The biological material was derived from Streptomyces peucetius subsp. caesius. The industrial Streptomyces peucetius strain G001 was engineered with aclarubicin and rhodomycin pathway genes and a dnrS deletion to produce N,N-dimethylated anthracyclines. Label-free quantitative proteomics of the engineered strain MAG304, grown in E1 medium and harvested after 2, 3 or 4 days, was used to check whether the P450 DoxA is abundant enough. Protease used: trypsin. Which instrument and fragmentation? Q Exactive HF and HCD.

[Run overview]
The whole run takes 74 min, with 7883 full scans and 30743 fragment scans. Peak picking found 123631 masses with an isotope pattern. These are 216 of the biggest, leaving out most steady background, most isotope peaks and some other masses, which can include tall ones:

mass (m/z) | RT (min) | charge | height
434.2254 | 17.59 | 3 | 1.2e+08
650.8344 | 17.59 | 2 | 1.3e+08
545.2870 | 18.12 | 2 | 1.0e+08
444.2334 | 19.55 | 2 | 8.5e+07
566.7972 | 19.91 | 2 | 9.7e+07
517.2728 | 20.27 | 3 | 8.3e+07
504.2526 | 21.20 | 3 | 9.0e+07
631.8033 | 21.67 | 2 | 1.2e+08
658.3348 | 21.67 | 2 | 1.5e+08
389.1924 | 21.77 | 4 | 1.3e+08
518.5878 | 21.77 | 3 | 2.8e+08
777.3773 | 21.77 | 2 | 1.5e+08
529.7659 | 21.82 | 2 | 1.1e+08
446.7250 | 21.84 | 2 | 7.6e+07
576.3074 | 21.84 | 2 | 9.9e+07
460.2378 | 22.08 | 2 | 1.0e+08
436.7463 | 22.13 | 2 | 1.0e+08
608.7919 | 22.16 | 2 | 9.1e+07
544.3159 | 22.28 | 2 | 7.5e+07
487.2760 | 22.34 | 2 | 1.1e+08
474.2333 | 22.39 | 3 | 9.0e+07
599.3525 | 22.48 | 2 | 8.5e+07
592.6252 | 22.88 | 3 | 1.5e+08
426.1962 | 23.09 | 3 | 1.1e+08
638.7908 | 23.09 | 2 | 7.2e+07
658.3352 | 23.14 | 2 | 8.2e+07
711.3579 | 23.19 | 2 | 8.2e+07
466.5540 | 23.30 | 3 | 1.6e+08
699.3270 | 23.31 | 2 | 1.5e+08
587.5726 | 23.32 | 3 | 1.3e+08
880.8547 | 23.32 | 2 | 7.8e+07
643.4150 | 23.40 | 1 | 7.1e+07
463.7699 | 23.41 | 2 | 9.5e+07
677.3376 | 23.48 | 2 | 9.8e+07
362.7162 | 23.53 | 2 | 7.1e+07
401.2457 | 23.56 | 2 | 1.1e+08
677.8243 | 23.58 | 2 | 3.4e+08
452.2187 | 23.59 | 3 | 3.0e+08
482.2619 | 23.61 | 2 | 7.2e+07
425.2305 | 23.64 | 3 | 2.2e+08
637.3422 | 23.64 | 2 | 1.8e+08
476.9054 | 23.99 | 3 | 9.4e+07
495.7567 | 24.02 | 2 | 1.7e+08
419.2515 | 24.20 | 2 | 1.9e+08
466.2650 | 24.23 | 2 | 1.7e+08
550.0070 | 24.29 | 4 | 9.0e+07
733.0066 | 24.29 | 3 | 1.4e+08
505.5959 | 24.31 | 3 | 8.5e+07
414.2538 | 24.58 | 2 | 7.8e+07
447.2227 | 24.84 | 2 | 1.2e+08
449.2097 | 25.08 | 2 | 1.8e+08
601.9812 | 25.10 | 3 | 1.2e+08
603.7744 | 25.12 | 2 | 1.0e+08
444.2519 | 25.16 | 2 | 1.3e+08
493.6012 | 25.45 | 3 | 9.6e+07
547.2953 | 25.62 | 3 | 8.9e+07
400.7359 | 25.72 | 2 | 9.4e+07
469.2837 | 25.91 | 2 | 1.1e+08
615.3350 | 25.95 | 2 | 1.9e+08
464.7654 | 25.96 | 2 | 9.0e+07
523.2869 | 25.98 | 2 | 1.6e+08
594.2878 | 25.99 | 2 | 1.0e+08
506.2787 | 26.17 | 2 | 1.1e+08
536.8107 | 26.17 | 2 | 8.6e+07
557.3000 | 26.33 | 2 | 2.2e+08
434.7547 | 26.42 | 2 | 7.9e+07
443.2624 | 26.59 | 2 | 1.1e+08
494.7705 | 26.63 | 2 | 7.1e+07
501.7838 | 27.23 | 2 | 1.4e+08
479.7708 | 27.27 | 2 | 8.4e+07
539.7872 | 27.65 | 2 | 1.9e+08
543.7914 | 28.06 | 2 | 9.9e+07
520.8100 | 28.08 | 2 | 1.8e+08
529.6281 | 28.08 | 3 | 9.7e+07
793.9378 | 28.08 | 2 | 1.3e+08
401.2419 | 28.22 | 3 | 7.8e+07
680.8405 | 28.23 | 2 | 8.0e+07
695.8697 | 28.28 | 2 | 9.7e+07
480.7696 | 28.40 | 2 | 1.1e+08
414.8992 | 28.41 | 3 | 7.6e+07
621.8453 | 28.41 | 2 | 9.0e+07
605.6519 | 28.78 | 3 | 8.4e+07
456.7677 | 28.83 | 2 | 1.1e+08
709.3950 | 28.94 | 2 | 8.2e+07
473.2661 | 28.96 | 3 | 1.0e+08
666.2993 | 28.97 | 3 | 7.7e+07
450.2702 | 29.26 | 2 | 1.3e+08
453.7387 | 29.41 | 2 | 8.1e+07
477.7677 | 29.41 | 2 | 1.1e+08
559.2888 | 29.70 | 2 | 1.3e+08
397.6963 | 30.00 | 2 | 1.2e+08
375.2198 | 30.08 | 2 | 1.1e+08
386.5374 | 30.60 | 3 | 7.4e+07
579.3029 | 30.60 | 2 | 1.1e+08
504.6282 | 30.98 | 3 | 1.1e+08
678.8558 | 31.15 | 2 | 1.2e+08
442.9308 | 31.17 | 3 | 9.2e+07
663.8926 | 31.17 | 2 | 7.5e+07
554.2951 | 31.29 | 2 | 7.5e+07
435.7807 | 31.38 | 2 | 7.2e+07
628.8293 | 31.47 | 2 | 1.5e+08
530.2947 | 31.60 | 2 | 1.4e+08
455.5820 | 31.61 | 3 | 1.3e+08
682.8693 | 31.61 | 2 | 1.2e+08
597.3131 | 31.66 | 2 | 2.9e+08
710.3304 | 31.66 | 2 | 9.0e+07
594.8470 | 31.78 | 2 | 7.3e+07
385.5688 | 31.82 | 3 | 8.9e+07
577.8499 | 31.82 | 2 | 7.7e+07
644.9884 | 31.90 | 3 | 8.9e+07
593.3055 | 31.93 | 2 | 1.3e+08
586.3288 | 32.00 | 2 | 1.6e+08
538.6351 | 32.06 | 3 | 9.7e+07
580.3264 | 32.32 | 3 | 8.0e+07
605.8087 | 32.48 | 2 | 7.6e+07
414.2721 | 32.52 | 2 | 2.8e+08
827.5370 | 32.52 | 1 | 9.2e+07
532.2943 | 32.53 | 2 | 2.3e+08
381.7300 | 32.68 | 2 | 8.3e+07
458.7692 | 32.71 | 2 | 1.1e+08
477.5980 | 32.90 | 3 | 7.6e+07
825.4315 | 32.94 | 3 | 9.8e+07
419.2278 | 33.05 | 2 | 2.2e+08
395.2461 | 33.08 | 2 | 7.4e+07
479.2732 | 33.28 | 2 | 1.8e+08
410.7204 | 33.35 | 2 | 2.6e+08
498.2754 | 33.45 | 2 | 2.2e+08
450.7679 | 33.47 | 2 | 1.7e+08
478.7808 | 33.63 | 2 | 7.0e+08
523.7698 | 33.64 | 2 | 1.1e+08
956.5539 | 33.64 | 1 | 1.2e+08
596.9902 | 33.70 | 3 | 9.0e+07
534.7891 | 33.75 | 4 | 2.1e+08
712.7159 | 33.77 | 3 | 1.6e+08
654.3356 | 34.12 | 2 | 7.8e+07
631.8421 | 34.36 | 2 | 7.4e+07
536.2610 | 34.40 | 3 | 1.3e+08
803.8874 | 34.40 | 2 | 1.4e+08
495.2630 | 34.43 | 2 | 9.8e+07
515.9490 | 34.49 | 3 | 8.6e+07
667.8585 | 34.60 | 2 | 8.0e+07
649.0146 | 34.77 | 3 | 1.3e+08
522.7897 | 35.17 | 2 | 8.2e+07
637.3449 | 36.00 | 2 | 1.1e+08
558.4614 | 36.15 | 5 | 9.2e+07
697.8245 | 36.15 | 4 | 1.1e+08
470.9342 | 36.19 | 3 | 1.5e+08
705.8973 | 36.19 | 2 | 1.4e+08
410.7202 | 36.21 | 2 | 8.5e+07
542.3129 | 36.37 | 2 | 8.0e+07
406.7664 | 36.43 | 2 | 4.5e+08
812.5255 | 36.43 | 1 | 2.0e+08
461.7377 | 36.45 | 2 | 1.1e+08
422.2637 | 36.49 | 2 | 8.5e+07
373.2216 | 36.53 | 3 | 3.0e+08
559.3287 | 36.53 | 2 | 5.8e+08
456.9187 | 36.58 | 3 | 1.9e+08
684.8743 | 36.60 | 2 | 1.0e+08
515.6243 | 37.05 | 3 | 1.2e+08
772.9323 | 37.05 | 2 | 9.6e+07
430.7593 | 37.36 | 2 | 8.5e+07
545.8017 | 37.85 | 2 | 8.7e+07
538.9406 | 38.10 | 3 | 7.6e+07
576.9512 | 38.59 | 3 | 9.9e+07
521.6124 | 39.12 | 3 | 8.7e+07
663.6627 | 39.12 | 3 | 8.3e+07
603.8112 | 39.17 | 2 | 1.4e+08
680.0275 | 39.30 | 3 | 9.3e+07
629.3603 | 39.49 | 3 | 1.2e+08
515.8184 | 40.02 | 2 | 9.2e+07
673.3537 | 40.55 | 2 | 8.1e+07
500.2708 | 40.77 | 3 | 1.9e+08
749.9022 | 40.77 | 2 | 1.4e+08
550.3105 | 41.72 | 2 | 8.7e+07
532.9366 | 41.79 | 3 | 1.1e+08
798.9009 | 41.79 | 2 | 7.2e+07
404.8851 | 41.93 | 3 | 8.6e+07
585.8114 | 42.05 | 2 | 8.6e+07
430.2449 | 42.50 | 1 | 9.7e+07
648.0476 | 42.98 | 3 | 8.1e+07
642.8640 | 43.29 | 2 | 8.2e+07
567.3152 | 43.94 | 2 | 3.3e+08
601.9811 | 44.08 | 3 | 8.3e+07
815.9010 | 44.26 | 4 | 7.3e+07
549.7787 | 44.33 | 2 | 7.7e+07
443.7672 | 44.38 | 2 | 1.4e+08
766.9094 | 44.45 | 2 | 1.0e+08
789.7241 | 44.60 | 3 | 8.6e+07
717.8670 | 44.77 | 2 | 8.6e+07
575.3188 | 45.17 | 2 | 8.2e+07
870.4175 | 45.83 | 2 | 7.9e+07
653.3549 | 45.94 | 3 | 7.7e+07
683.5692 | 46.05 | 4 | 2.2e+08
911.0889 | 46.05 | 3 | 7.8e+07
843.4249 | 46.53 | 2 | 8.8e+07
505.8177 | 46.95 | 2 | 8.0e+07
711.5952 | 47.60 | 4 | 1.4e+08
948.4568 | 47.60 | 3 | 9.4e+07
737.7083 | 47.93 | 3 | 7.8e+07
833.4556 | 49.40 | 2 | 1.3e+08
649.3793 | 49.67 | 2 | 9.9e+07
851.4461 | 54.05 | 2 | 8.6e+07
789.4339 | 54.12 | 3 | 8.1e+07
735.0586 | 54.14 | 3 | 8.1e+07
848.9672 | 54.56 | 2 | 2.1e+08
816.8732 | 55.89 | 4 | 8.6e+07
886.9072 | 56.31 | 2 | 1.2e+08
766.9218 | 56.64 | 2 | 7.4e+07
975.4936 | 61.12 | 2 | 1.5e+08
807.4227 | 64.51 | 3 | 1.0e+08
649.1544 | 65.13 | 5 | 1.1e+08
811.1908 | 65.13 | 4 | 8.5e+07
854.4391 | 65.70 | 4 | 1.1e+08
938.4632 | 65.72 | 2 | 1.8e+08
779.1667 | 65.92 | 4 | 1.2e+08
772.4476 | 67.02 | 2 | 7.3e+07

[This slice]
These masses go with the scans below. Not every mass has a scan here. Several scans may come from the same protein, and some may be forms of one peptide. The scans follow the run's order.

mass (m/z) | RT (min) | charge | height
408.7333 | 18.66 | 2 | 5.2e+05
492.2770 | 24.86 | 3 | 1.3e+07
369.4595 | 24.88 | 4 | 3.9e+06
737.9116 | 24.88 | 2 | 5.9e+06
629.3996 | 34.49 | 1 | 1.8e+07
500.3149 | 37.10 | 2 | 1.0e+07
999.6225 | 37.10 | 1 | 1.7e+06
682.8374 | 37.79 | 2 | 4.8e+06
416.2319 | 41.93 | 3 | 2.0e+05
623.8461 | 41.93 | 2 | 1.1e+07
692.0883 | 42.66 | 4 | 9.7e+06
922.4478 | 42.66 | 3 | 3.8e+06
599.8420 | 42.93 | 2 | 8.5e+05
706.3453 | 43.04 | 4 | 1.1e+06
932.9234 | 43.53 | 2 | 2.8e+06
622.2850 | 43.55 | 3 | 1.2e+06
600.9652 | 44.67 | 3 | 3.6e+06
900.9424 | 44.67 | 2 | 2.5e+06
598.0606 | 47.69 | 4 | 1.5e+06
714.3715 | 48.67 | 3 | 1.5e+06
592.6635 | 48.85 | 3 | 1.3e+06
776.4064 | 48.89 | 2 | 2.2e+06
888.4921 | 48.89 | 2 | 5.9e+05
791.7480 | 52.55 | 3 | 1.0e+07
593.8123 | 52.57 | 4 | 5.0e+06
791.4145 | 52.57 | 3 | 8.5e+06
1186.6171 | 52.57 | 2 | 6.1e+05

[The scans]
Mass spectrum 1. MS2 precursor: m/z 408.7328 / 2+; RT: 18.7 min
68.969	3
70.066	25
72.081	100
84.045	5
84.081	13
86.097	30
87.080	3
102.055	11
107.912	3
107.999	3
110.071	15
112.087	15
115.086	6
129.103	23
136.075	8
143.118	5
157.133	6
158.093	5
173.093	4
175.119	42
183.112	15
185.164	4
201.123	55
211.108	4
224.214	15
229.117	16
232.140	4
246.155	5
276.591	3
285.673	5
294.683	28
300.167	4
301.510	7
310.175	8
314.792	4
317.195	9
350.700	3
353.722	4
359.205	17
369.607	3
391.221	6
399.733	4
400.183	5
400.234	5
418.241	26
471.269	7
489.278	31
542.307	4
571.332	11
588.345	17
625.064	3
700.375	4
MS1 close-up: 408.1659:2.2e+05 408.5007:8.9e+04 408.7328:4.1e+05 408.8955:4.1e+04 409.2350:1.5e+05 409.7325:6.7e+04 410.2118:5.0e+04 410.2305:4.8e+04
Annotation: 175.119 y1, 246.155 y2, 317.195 y3, 418.241 y4, 489.278 y5, 588.345 y6, 229.117 b2, 158.093 y1-NH3, 300.167 y3-NH3, 400.234 y4-H2O, 471.269 y5-H2O, 285.673 y6-H2O++, 211.108 b2-H2O, 310.175 b3-H2O, 102.055 a1, 201.123 a2, 399.733 p-H2O++, 173.093 int. AT, 72.081 immonium V, 84.045 immonium E-H2O, 112.087 immonium R-NH3
Sequence: EVVATAAR, secure, 99%

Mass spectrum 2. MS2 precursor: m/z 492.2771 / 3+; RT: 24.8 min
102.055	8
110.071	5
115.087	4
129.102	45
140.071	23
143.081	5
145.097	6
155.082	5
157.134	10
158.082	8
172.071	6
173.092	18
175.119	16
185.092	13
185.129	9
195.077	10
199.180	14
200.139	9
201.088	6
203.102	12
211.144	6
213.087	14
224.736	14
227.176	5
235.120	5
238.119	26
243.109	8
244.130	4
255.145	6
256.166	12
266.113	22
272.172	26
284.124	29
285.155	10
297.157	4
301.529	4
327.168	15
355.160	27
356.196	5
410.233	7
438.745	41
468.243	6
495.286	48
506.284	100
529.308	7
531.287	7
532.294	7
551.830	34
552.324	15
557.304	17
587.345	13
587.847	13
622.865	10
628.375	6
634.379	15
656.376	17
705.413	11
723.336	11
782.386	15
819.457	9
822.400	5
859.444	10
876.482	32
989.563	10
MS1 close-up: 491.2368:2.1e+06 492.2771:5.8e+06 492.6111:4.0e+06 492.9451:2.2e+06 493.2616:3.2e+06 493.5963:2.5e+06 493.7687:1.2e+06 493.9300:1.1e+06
Annotation: 175.119 y1, 272.172 y2, 506.284 y4, 634.379 y5, 705.413 y6, 819.457 y7, 410.233 y7++, 876.482 y8, 438.745 y8++, 989.563 y9, 495.286 y9++, 551.830 y10++, 587.345 y11++, 622.865 y12++, 255.145 y2-NH3, 213.087 b2-H2O, 284.124 b3-H2O, 355.160 b4-H2O, 468.243 b5-H2O, 102.055 a1, 203.102 a2, 115.087 int. AA-CO, 143.081 int. AA, 145.097 int. TA-CO, 155.082 int. TA-H2O, 157.134 int. AL-CO, 172.071 int. GN, 173.092 int. TA, 185.129 int. AL, 199.180 int. LL-CO, 200.139 int. AK, 227.176 int. LL, 235.120 int. PH, 243.109 int. GNA, 244.130 int. TAA, 256.166 int. AAL, 285.155 int. LGN, 356.196 int. LGNA, 110.071 immonium H, 587.847 y11++ iso1
Sequence: ETAALLGNAKPHPR, secure, 99%
Apparently also in the isolation window: TREGLVVSDKMDK (3+), giving 557.304 b5, 656.376 b6, 723.336 y6, 822.400 y7

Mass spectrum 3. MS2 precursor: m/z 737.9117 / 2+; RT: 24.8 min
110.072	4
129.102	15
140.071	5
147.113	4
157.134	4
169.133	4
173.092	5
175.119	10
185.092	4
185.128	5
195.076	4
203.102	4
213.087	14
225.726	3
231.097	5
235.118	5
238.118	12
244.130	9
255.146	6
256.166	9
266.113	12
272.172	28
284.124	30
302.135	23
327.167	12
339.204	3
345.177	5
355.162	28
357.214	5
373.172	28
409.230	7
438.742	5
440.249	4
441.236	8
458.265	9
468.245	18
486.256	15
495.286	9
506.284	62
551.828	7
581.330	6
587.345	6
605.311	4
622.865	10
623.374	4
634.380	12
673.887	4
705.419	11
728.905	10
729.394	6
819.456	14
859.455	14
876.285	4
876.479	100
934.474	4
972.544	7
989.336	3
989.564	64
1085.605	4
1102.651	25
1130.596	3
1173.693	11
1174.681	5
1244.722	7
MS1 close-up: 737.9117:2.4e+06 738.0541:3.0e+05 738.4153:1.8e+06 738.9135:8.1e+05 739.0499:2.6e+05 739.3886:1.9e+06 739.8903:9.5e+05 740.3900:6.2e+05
The same neutral mass as scan 2, at another charge and at about the same time. Recurring here: scan 2's y7, y8, y8++, y9, y9++, y10++, y11++ and y12++.
Annotation: 175.119 y1, 272.172 y2, 409.230 y3, 506.284 y4, 634.380 y5, 705.419 y6, 819.456 y7, 876.479 y8, 438.742 y8++, 989.564 y9, 495.286 y9++, 1102.651 y10, 551.828 y10++, 1173.693 y11, 587.345 y11++, 1244.722 y12, 622.865 y12++, 231.097 b2, 302.135 b3, 373.172 b4, 486.256 b5, 255.146 y2-NH3, 859.455 y8-NH3, 972.544 y9-NH3, 213.087 b2-H2O, 284.124 b3-H2O, 355.162 b4-H2O, 468.245 b5-H2O, 581.330 b6-H2O, 203.102 a2, 345.177 a4, 458.265 a5, 728.905 p-H2O++, 729.394 p-NH3++, 157.134 int. AL-CO, 173.092 int. TA, 185.128 int. AL, 235.118 int. PH, 244.130 int. TAA, 256.166 int. AAL, 357.214 int. TAAL, 110.072 immonium H
Sequence: ETAALLGNAKPHPR, secure, 99%

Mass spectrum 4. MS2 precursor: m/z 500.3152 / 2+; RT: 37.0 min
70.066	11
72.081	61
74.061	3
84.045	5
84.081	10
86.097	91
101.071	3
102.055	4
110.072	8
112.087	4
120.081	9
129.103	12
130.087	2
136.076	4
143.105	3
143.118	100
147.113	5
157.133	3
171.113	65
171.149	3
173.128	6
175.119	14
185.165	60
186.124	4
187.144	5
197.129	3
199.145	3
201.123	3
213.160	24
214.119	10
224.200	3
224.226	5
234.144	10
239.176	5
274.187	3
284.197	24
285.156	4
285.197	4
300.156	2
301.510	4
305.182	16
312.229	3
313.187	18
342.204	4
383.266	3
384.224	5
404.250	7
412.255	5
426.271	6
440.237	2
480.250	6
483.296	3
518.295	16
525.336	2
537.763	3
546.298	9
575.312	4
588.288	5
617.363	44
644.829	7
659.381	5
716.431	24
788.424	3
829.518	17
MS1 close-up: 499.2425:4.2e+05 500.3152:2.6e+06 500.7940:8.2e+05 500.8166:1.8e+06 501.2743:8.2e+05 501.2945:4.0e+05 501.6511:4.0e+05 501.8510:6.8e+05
Annotation: 147.113 y1, 234.144 y2, 305.182 y3, 404.250 y4, 518.295 y5, 617.363 y6, 716.431 y7, 829.518 y8, 171.113 b2, 284.197 b3, 383.266 b4, 129.103 y1-H2O, 130.087 y1-NH3, 143.118 a2, 171.149 int. VV-CO, 185.165 int. VL-CO, 186.124 int. VN-CO, 199.145 int. VV, 213.160 int. VL, 214.119 int. VN, 285.156 int. NVA, 312.229 int. VLV, 313.187 int. VVN, 384.224 int. VNVA, 412.255 int. VVNV, 426.271 int. LVVN, 72.081 immonium V, 84.081 immonium K-NH3, 86.097 immonium L/I
Sequence: AVLVVNVASK, secure, 99%
Protein: Glutathione peroxidase (OGH68_04580, A0ABY6I1F9)

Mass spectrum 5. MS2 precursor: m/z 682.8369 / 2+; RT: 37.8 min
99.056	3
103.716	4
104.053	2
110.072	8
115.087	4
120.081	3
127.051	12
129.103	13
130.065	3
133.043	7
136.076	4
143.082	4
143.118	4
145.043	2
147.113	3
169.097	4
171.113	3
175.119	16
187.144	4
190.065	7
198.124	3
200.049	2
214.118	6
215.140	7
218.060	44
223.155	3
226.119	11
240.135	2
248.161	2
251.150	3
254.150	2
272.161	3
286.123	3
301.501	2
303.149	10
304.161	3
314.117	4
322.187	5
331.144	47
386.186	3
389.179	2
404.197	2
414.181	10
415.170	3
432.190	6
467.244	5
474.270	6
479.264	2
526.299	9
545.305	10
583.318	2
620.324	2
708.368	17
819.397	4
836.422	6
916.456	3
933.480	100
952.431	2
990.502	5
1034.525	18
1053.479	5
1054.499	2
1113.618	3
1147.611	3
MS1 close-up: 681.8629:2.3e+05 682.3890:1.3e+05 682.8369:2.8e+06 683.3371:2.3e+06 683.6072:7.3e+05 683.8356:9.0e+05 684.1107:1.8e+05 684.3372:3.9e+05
Annotation: 175.119 y1, 304.161 y2, 474.270 y4, 545.305 y5, 708.368 y6, 836.422 y7, 933.480 y8, 467.244 y8++, 1034.525 y9, 1147.611 y10, 218.060 b2, 331.144 b3, 432.190 b4, 819.397 y7-NH3, 916.456 y8-NH3, 200.049 b2-H2O, 414.181 b4-H2O, 133.043 a1, 190.065 a2, 303.149 a3, 404.197 a4, 143.118 int. GL-CO, 171.113 int. GL, 187.144 int. LT-CO, 198.124 int. PQ-CO, 215.140 int. LT, 226.119 int. PQ, 254.150 int. GLT-H2O, 272.161 int. GLT, 389.179 int. PQY, 136.076 immonium Y
Sequence: C[Carbamidomethyl]GLTPQYAGLER, secure, 99%
Protein: Glutathione peroxidase (OGH68_04580, A0ABY6I1F9)

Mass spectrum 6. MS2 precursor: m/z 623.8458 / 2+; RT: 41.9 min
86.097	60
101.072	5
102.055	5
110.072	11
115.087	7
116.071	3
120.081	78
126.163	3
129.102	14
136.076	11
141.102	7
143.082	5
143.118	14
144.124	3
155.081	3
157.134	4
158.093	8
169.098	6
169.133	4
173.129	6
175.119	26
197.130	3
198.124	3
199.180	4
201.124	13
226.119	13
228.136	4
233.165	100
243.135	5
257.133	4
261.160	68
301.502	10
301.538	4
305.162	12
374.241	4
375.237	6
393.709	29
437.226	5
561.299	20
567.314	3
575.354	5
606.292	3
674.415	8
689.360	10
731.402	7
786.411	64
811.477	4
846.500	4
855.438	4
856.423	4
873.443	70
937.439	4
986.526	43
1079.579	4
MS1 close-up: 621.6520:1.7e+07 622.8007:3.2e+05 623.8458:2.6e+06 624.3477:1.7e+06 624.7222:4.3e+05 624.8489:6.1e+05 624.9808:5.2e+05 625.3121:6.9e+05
Annotation: 175.119 y1, 375.237 y3, 561.299 y5, 689.360 y6, 786.411 y7, 393.709 y7++, 873.443 y8, 437.226 y8++, 986.526 y9, 261.160 b2, 374.241 b3, 158.093 y1-NH3, 856.423 y8-NH3, 233.165 a2, 173.129 int. IS-CO, 198.124 int. PQ-CO, 201.124 int. IS, 226.119 int. PQ, 86.097 immonium L/I, 101.072 immonium Q, 102.055 immonium E, 120.081 immonium F
Sequence: FLISPQGEVTR, secure, 99%
Protein: Glutathione peroxidase (OGH68_04580, A0ABY6I1F9)

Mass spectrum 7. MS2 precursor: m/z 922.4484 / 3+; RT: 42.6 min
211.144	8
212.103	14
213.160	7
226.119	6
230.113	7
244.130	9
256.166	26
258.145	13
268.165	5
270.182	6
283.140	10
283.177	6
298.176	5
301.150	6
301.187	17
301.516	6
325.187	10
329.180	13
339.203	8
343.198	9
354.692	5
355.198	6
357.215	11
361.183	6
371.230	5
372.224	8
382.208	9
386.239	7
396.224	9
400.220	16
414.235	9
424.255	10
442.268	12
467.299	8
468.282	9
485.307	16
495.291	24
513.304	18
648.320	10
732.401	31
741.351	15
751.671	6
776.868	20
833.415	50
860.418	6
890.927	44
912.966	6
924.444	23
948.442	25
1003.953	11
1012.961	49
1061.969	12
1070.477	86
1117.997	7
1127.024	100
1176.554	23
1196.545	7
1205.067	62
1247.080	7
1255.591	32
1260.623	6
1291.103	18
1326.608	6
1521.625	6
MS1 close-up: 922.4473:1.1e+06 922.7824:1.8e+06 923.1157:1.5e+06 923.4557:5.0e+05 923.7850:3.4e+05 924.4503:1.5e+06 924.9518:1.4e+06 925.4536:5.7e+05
Annotation: 361.183 y3, 732.401 y7, 648.320 y11++, 741.351 y13++, 776.868 y14++, 833.415 y15++, 890.927 y16++, 948.442 y17++, 1012.961 y18++, 1070.477 y19++, 1127.024 y20++, 1176.554 y21++, 1205.067 y22++, 1255.591 y23++, 1291.103 y24++, 256.166 b3, 357.215 b4, 414.235 b5, 513.304 b6, 1003.953 y18-H2O++, 1061.969 y19-NH3++, 1196.545 y22-NH3++, 1247.080 y23-NH3++, 339.203 b4-H2O, 396.224 b5-H2O, 495.291 b6-H2O, 386.239 a5, 485.307 a6, 212.103 int. ATG-H2O, 213.160 int. VL, 230.113 int. ATG, 244.130 int. DK, 258.145 int. TGV, 270.182 int. GVL, 283.177 int. KTA-H2O, 301.150 int. AATG, 301.187 int. KTA, 329.180 int. ATGV, 371.230 int. TGVL, 372.224 int. KTAA
Sequence: LAATGVLDEDDIAGEYERDKTAAGER, secure, 99%

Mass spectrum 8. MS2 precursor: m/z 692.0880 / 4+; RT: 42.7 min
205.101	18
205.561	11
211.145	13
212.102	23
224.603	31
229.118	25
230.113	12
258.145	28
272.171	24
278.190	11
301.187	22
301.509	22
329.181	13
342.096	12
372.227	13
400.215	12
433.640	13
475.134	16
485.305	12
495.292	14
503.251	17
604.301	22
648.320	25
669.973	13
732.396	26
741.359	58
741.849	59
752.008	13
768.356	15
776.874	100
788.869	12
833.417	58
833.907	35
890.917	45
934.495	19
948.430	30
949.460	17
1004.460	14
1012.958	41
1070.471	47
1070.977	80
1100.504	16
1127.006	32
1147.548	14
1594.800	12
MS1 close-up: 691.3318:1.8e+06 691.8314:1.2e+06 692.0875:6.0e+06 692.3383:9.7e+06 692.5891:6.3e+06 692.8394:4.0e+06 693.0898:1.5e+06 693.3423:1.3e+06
Same neutral mass as scan 7, in a different charge state and at about the same time. Recurring here: that scan's y13++, y14++, y15++, y16++, y17++, y18++, y19++ and y20++.
Annotation: 503.251 y5, 604.301 y6, 732.396 y7, 648.320 y11++, 741.359 y13++, 776.874 y14++, 833.417 y15++, 890.917 y16++, 948.430 y17++, 1012.958 y18++, 1070.471 y19++, 1127.006 y20++, 1100.504 b11, 768.356 y14-NH3++, 1004.460 y18-NH3++, 495.292 b6-H2O, 212.102 int. ATG-H2O, 229.118 int. LD, 230.113 int. ATG, 258.145 int. TGV, 301.187 int. KTA, 329.181 int. ATGV, 1070.977 y19++ iso1
Sequence: LAATGVLDEDDIAGEYERDKTAAGER, probable, 90%

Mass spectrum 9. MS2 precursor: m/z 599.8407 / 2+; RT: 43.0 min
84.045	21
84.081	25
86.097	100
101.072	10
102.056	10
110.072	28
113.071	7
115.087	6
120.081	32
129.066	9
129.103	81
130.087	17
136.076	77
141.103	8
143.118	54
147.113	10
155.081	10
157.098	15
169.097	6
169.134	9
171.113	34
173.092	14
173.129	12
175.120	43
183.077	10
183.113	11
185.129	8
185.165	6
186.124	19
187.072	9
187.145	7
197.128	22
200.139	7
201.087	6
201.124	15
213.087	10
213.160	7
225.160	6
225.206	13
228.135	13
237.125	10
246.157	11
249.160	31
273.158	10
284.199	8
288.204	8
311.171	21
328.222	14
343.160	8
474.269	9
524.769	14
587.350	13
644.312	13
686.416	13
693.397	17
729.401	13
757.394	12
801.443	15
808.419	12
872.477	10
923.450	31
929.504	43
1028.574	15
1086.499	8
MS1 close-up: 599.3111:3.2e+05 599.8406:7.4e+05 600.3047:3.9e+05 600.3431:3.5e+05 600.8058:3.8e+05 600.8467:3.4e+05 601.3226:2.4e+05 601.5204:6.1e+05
Annotation: 175.120 y1, 246.157 y2, 474.269 y4, 587.350 y5, 686.416 y6, 801.443 y7, 872.477 y8, 929.504 y9, 1028.574 y10, 171.113 b2, 143.118 a2, 228.135 int. VGA, 343.160 int. VGAD, 84.045 immonium E-H2O, 86.097 immonium L/I, 102.056 immonium E
Sequence: AVVGADVLVEAR, probable, 90%

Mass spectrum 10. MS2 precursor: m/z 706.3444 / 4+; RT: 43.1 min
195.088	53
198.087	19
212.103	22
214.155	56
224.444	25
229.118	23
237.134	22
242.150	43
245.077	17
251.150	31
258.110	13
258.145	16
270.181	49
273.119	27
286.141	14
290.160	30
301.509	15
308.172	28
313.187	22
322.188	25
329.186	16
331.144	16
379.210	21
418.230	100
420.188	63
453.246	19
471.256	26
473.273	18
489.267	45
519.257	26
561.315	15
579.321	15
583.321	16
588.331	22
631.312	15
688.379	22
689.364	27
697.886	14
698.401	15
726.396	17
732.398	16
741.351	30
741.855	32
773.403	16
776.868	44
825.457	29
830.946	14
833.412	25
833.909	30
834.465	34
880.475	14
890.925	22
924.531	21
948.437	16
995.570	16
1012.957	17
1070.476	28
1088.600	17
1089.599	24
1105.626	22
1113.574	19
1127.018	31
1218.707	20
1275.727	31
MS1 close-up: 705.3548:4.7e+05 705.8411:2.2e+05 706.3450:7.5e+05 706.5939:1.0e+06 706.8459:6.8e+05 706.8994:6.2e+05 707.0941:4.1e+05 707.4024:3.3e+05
Annotation: 732.398 y7, 741.351 y13++, 776.868 y14++, 833.412 y15++, 890.925 y16++, 948.437 y17++, 1012.957 y18++, 1070.476 y19++, 1127.018 y20++, 242.150 b2, 313.187 b3, 471.256 b5, 453.246 b5-H2O, 214.155 a2, 258.110 int. AGE, 258.145 int. TGV, 270.181 int. GVL, 741.855 y13++ iso1, 833.909 y15++ iso1
Sequence: [Carbamidomethyl]-LAATGVLDEDDIAGEYERDKTAAGER, outside chance, 35%; alternatively none of these, favoured, 65%

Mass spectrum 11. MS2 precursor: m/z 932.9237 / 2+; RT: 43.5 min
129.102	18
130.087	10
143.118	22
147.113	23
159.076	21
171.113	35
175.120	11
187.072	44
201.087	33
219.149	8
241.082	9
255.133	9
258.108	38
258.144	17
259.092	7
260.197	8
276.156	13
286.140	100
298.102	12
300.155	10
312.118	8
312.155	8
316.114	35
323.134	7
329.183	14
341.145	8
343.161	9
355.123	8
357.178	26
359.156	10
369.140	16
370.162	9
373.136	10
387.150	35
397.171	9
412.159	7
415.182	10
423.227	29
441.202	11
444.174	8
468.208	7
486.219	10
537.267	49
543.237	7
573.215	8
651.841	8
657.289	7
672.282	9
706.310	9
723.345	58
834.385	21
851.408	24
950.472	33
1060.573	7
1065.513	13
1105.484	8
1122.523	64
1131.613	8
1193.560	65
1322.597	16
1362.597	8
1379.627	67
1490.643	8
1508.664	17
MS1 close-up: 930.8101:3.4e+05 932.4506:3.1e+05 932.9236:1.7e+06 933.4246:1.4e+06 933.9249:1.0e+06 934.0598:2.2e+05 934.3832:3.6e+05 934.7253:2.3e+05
Annotation: 147.113 y1, 276.156 y2, 423.227 y3, 537.267 y4, 723.345 y5, 851.408 y6, 950.472 y7, 1065.513 y8, 1122.523 y9, 1193.560 y10, 1322.597 y11, 1379.627 y12, 1508.664 y13, 171.113 b2, 286.140 b3, 357.178 b4, 486.219 b5, 543.237 b6, 672.282 b7, 129.102 y1-H2O, 130.087 y1-NH3, 834.385 y6-NH3, 1105.484 y9-NH3, 1362.597 y12-NH3, 1490.643 y13-H2O, 468.208 b5-H2O, 143.118 a2, 258.144 a3, 329.183 a4, 159.076 int. AD-CO, 187.072 int. AD, 201.087 int. AE, 258.108 int. ADA, 298.102 int. DAE-H2O, 316.114 int. DAE, 343.161 int. DVQ, 373.136 int. DAEG, 387.150 int. ADAE
Sequence: VADAEGEAGDVQWNFEK, secure, 99%
Protein: Glutathione peroxidase (OGH68_04580, A0ABY6I1F9)

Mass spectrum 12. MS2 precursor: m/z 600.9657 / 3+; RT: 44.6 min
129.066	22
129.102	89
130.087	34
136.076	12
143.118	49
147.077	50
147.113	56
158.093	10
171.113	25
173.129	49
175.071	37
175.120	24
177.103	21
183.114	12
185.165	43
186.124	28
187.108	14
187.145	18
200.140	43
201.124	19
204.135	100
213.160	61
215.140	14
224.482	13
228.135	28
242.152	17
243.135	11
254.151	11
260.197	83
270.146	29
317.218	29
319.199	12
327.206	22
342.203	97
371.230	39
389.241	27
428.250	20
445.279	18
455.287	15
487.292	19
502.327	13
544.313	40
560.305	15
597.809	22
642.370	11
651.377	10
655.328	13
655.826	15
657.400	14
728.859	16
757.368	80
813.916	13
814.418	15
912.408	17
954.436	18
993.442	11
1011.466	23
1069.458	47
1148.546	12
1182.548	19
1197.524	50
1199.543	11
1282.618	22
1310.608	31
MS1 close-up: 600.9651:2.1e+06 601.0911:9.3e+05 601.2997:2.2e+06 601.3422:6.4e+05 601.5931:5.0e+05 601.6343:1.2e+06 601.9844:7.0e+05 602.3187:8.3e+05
Annotation: 147.113 y1, 204.135 y2, 317.218 y3, 445.279 y4, 560.305 y5, 597.809 y10++, 655.328 y11++, 728.859 y12++, 757.368 y13++, 813.916 y14++, 175.071 b2, 129.102 y1-H2O, 130.087 y1-NH3, 186.124 y2-H2O, 187.108 y2-NH3, 428.250 y4-NH3, 270.146 b3-H2O, 147.077 a2, 136.076 immonium Y, 655.826 y11++ iso1, 814.418 y14++ iso1
Sequence: SSIGFDSLRYDDQIGK, secure, 99%

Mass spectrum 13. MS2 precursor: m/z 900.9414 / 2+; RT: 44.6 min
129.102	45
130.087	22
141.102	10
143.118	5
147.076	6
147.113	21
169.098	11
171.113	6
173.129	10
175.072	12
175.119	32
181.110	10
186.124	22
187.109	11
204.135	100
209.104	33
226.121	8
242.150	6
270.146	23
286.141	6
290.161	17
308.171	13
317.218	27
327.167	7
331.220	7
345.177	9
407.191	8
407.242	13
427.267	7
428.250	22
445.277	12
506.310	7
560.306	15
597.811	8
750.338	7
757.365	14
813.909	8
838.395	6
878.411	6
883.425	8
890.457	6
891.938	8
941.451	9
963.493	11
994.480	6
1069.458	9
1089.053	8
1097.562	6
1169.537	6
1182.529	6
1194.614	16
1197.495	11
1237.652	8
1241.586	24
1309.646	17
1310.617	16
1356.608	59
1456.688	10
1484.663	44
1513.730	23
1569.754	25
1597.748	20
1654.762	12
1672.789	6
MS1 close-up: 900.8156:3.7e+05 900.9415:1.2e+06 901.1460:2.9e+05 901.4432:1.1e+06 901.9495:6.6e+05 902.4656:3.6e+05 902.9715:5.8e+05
Same neutral mass as scan 12, in a different charge state and at about the same time. Recurring here: that scan's y1, y2, y3, y4, y5, y10++, y13++ and y14++.
Annotation: 147.113 y1, 204.135 y2, 317.218 y3, 445.277 y4, 560.306 y5, 838.395 y7, 1194.614 y10, 597.811 y10++, 1309.646 y11, 1513.730 y13, 757.365 y13++, 813.909 y14++, 175.072 b2, 345.177 b4, 963.493 b9, 1241.586 b11, 1356.608 b12, 1484.663 b13, 1597.748 b14, 1654.762 b15, 129.102 y1-H2O, 130.087 y1-NH3, 186.124 y2-H2O, 187.109 y2-NH3, 427.267 y4-H2O, 428.250 y4-NH3, 270.146 b3-H2O, 327.167 b4-H2O, 147.076 a2, 1569.754 a14, 891.938 p-H2O++, 143.118 int. IG-CO, 171.113 int. IG, 242.150 int. QI
Sequence: SSIGFDSLRYDDQIGK, secure, 99%

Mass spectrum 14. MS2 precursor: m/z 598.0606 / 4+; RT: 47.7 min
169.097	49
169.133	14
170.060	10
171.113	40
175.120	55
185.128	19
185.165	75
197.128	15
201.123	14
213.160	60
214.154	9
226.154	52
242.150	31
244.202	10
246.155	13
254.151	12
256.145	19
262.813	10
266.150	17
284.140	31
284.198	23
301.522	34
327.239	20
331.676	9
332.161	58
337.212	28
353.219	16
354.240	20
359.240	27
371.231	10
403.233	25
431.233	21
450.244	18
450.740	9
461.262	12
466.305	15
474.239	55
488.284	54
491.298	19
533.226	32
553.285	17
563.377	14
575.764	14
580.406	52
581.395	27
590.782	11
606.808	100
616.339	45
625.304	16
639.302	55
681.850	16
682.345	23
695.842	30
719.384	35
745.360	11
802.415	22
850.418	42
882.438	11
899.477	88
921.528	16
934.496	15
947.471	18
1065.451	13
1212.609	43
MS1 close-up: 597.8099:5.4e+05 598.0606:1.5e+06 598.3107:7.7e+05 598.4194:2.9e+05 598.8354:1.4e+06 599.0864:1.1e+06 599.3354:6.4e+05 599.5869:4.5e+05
Annotation: 175.120 y1, 246.155 y2, 359.240 y3, 488.284 y4, 616.339 y5, 802.415 y6, 899.477 y7, 450.244 y7++, 213.160 b2, 639.302 b11++, 695.842 b12++, 882.438 y7-NH3, 185.165 a2
Sequence: IVVTEM[Oxidation]EHHANLVPWQELAR at M+1, secure, 98%

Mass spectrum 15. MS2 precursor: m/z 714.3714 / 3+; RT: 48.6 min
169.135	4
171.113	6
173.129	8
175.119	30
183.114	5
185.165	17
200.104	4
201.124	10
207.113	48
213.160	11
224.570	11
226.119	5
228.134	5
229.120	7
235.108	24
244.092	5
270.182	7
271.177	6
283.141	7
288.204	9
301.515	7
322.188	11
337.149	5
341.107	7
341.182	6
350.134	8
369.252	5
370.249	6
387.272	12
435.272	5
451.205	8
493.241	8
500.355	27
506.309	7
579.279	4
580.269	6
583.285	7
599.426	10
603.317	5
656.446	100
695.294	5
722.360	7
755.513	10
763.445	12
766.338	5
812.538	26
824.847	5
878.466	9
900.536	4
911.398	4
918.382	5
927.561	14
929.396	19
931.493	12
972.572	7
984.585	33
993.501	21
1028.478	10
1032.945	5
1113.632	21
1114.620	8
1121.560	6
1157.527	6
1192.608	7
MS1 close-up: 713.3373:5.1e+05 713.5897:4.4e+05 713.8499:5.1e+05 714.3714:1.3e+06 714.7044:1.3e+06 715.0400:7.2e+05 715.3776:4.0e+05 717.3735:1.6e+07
Annotation: 175.119 y1, 288.204 y2, 387.272 y3, 500.355 y4, 599.426 y5, 656.446 y6, 755.513 y7, 812.538 y8, 927.561 y9, 984.585 y10, 1113.632 y11, 235.108 b2, 350.134 b3, 766.338 b8, 929.396 b9, 1028.478 b10, 1157.527 b11, 271.177 y2-NH3, 370.249 y3-NH3, 911.398 b9-H2O, 207.113 a2, 185.165 int. VL-CO, 201.124 int. VE-CO, 213.160 int. VL, 229.120 int. VE, 270.182 int. GVL, 369.252 int. VGVL
Sequence: AYDSKGSGYVEGDGVGVLVLR, secure, 99%
Apparently also in the isolation window: AYAQDDGSLAIFR (2+), giving 322.188 y2, 435.272 y3, 506.309 y4, 763.445 y7, 993.501 y9, 1121.560 y10

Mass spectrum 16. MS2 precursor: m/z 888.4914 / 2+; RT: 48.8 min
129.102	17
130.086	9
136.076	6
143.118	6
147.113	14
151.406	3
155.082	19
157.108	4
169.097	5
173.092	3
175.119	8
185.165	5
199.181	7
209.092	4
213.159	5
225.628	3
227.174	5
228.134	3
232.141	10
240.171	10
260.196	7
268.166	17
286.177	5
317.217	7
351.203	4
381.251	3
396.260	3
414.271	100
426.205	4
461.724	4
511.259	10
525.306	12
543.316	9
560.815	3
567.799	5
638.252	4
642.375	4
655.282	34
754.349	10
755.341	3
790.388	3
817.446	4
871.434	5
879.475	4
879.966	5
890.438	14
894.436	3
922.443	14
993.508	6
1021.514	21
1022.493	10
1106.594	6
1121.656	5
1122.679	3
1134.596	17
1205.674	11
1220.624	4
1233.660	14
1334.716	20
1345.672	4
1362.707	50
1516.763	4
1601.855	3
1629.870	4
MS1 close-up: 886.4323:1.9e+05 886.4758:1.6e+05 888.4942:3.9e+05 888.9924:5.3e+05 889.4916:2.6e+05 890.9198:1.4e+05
Annotation: 147.113 y1, 260.196 y2, 317.217 y3, 414.271 y4, 543.316 y5, 642.375 y6, 655.282 b5, 754.349 b6, 922.443 b8, 461.724 b8++, 1021.514 b9, 511.259 b9++, 1134.596 b10, 567.799 b10++, 1233.660 b11, 1362.707 b12, 1516.763 b14, 1629.870 b15, 129.102 y1-H2O, 130.086 y1-NH3, 396.260 y4-H2O, 525.306 y5-H2O, 1601.855 y15-H2O, 638.252 b5-NH3, 1345.672 b12-NH3, 993.508 a9, 1106.594 a10, 1205.674 a11, 1334.716 a12, 879.475 p-H2O++, 879.966 p-NH3++, 155.082 int. PG, 169.097 int. PA, 185.165 int. VL-CO, 213.159 int. VL, 268.166 int. VPA, 381.251 int. PAVL, 136.076 immonium Y
Sequence: RYYGDVPAVLVEPGIK, secure, 99%
Protein: Type III pantothenate kinase (coaX, A0ABY6I9E4)

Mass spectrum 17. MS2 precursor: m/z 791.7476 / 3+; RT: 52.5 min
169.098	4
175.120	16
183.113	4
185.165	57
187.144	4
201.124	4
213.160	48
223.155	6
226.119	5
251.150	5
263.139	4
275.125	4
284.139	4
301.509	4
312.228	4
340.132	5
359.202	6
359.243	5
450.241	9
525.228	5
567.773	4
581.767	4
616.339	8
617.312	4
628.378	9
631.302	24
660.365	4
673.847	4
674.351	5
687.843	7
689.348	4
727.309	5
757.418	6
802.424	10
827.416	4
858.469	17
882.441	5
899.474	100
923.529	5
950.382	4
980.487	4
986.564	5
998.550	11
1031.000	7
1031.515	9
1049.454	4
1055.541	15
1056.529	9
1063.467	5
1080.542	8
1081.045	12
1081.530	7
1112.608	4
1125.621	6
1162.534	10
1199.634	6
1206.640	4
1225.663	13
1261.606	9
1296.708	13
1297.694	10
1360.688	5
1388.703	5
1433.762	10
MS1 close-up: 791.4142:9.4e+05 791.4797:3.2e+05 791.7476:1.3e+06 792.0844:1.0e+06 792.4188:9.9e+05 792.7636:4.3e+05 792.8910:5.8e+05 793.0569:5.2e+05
Annotation: 175.120 y1, 359.243 y3, 616.339 y5, 802.424 y6, 899.474 y7, 450.241 y7++, 998.550 y8, 1225.663 y10, 1296.708 y11, 1433.762 y12, 980.487 y16++, 1031.000 y17++, 1080.542 y18++, 213.160 b2, 312.228 b3, 1261.606 b11, 631.302 b11++, 687.843 b12++, 882.441 y7-NH3, 1055.541 b18-NH3++, 185.165 a2, 183.113 int. VT-H2O, 201.124 int. VT, 275.125 int. HH, 284.139 int. PW, 1081.045 y18++ iso1
Sequence: IVVTEMEHHANLVPWQELAR at M+1, secure, 99%

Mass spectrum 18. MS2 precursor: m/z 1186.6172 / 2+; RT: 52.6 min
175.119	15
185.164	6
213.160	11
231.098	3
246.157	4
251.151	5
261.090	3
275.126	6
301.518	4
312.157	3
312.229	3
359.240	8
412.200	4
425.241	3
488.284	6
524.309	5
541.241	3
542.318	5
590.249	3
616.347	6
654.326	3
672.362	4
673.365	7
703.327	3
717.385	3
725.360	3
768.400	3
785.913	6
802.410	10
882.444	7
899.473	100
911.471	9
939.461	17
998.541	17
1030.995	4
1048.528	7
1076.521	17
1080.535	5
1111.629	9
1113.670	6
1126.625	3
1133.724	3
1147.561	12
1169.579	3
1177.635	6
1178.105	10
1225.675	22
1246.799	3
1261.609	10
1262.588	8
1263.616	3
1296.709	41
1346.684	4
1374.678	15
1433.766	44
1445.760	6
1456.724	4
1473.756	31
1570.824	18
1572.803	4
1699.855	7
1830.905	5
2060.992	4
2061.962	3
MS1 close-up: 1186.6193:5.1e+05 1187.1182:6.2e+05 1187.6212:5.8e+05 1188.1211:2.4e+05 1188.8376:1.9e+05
Annotation: 175.119 y1, 246.157 y2, 359.240 y3, 488.284 y4, 616.347 y5, 899.473 y7, 998.541 y8, 1111.629 y9, 1225.675 y10, 1296.709 y11, 1433.766 y12, 717.385 y12++, 1699.855 y14, 1830.905 y15, 2060.992 y17, 1030.995 y17++, 1080.535 y18++, 213.160 b2, 312.229 b3, 542.318 b5, 673.365 b6, 802.410 b7, 939.461 b8, 1076.521 b9, 1147.561 b10, 1261.609 b11, 1374.678 b12, 1473.756 b13, 1570.824 b14, 785.913 b14++, 882.444 y7-NH3, 524.309 b5-H2O, 1456.724 b13-NH3, 185.164 a2, 911.471 a8, 1048.528 a9, 1346.684 a12, 1445.760 a13, 1178.105 p-NH3++, 231.098 int. TE, 261.090 int. EM, 275.126 int. HH, 412.200 int. PWQ, 541.241 int. PWQE, 654.326 int. PWQEL, 725.360 int. PWQELA
Sequence: IVVTEMEHHANLVPWQELAR, secure, 99%

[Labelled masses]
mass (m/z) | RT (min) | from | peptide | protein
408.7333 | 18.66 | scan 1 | EVVATAAR | -
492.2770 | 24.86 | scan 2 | ETAALLGNAKPHPR | -
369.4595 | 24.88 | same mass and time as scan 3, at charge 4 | ETAALLGNAKPHPR | -
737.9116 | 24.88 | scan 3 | ETAALLGNAKPHPR | -
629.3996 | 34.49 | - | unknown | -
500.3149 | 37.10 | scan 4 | AVLVVNVASK | Glutathione peroxidase (A0ABY6I1F9)
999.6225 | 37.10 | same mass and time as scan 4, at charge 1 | AVLVVNVASK | Glutathione peroxidase (A0ABY6I1F9)
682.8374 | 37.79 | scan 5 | C[Carbamidomethyl]GLTPQYAGLER | Glutathione peroxidase (A0ABY6I1F9)
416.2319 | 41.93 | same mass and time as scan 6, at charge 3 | FLISPQGEVTR | Glutathione peroxidase (A0ABY6I1F9)
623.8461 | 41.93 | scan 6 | FLISPQGEVTR | Glutathione peroxidase (A0ABY6I1F9)
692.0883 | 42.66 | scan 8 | LAATGVLDEDDIAGEYERDKTAAGER | -
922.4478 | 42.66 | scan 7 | LAATGVLDEDDIAGEYERDKTAAGER | -
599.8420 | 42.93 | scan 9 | AVVGADVLVEAR | -
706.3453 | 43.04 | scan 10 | [Carbamidomethyl]-LAATGVLDEDDIAGEYERDKTAAGER (only a guess) | -
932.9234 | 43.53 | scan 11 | VADAEGEAGDVQWNFEK | Glutathione peroxidase (A0ABY6I1F9)
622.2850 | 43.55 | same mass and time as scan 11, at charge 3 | VADAEGEAGDVQWNFEK | Glutathione peroxidase (A0ABY6I1F9)
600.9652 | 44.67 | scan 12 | SSIGFDSLRYDDQIGK | -
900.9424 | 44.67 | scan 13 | SSIGFDSLRYDDQIGK | -
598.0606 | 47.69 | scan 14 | IVVTEM[Oxidation]EHHANLVPWQELAR at M+1 | -
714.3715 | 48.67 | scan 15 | AYDSKGSGYVEGDGVGVLVLR | -
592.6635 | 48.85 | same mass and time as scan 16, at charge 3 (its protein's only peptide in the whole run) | RYYGDVPAVLVEPGIK | coaX (rests on one peptide)
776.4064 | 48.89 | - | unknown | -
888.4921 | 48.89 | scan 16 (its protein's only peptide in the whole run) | RYYGDVPAVLVEPGIK | coaX (rests on one peptide)
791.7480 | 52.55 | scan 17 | IVVTEMEHHANLVPWQELAR at M+1 | -
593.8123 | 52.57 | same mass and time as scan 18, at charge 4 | IVVTEMEHHANLVPWQELAR | -
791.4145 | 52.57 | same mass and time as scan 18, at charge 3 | IVVTEMEHHANLVPWQELAR | -
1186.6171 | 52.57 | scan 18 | IVVTEMEHHANLVPWQELAR | -

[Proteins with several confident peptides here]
- Scans 4, 5, 6 and 11: 4 peptides of Glutathione peroxidase (OGH68_04580, A0ABY6I1F9). These scans cover residues 25-46 and 112-139 of its 161 residues.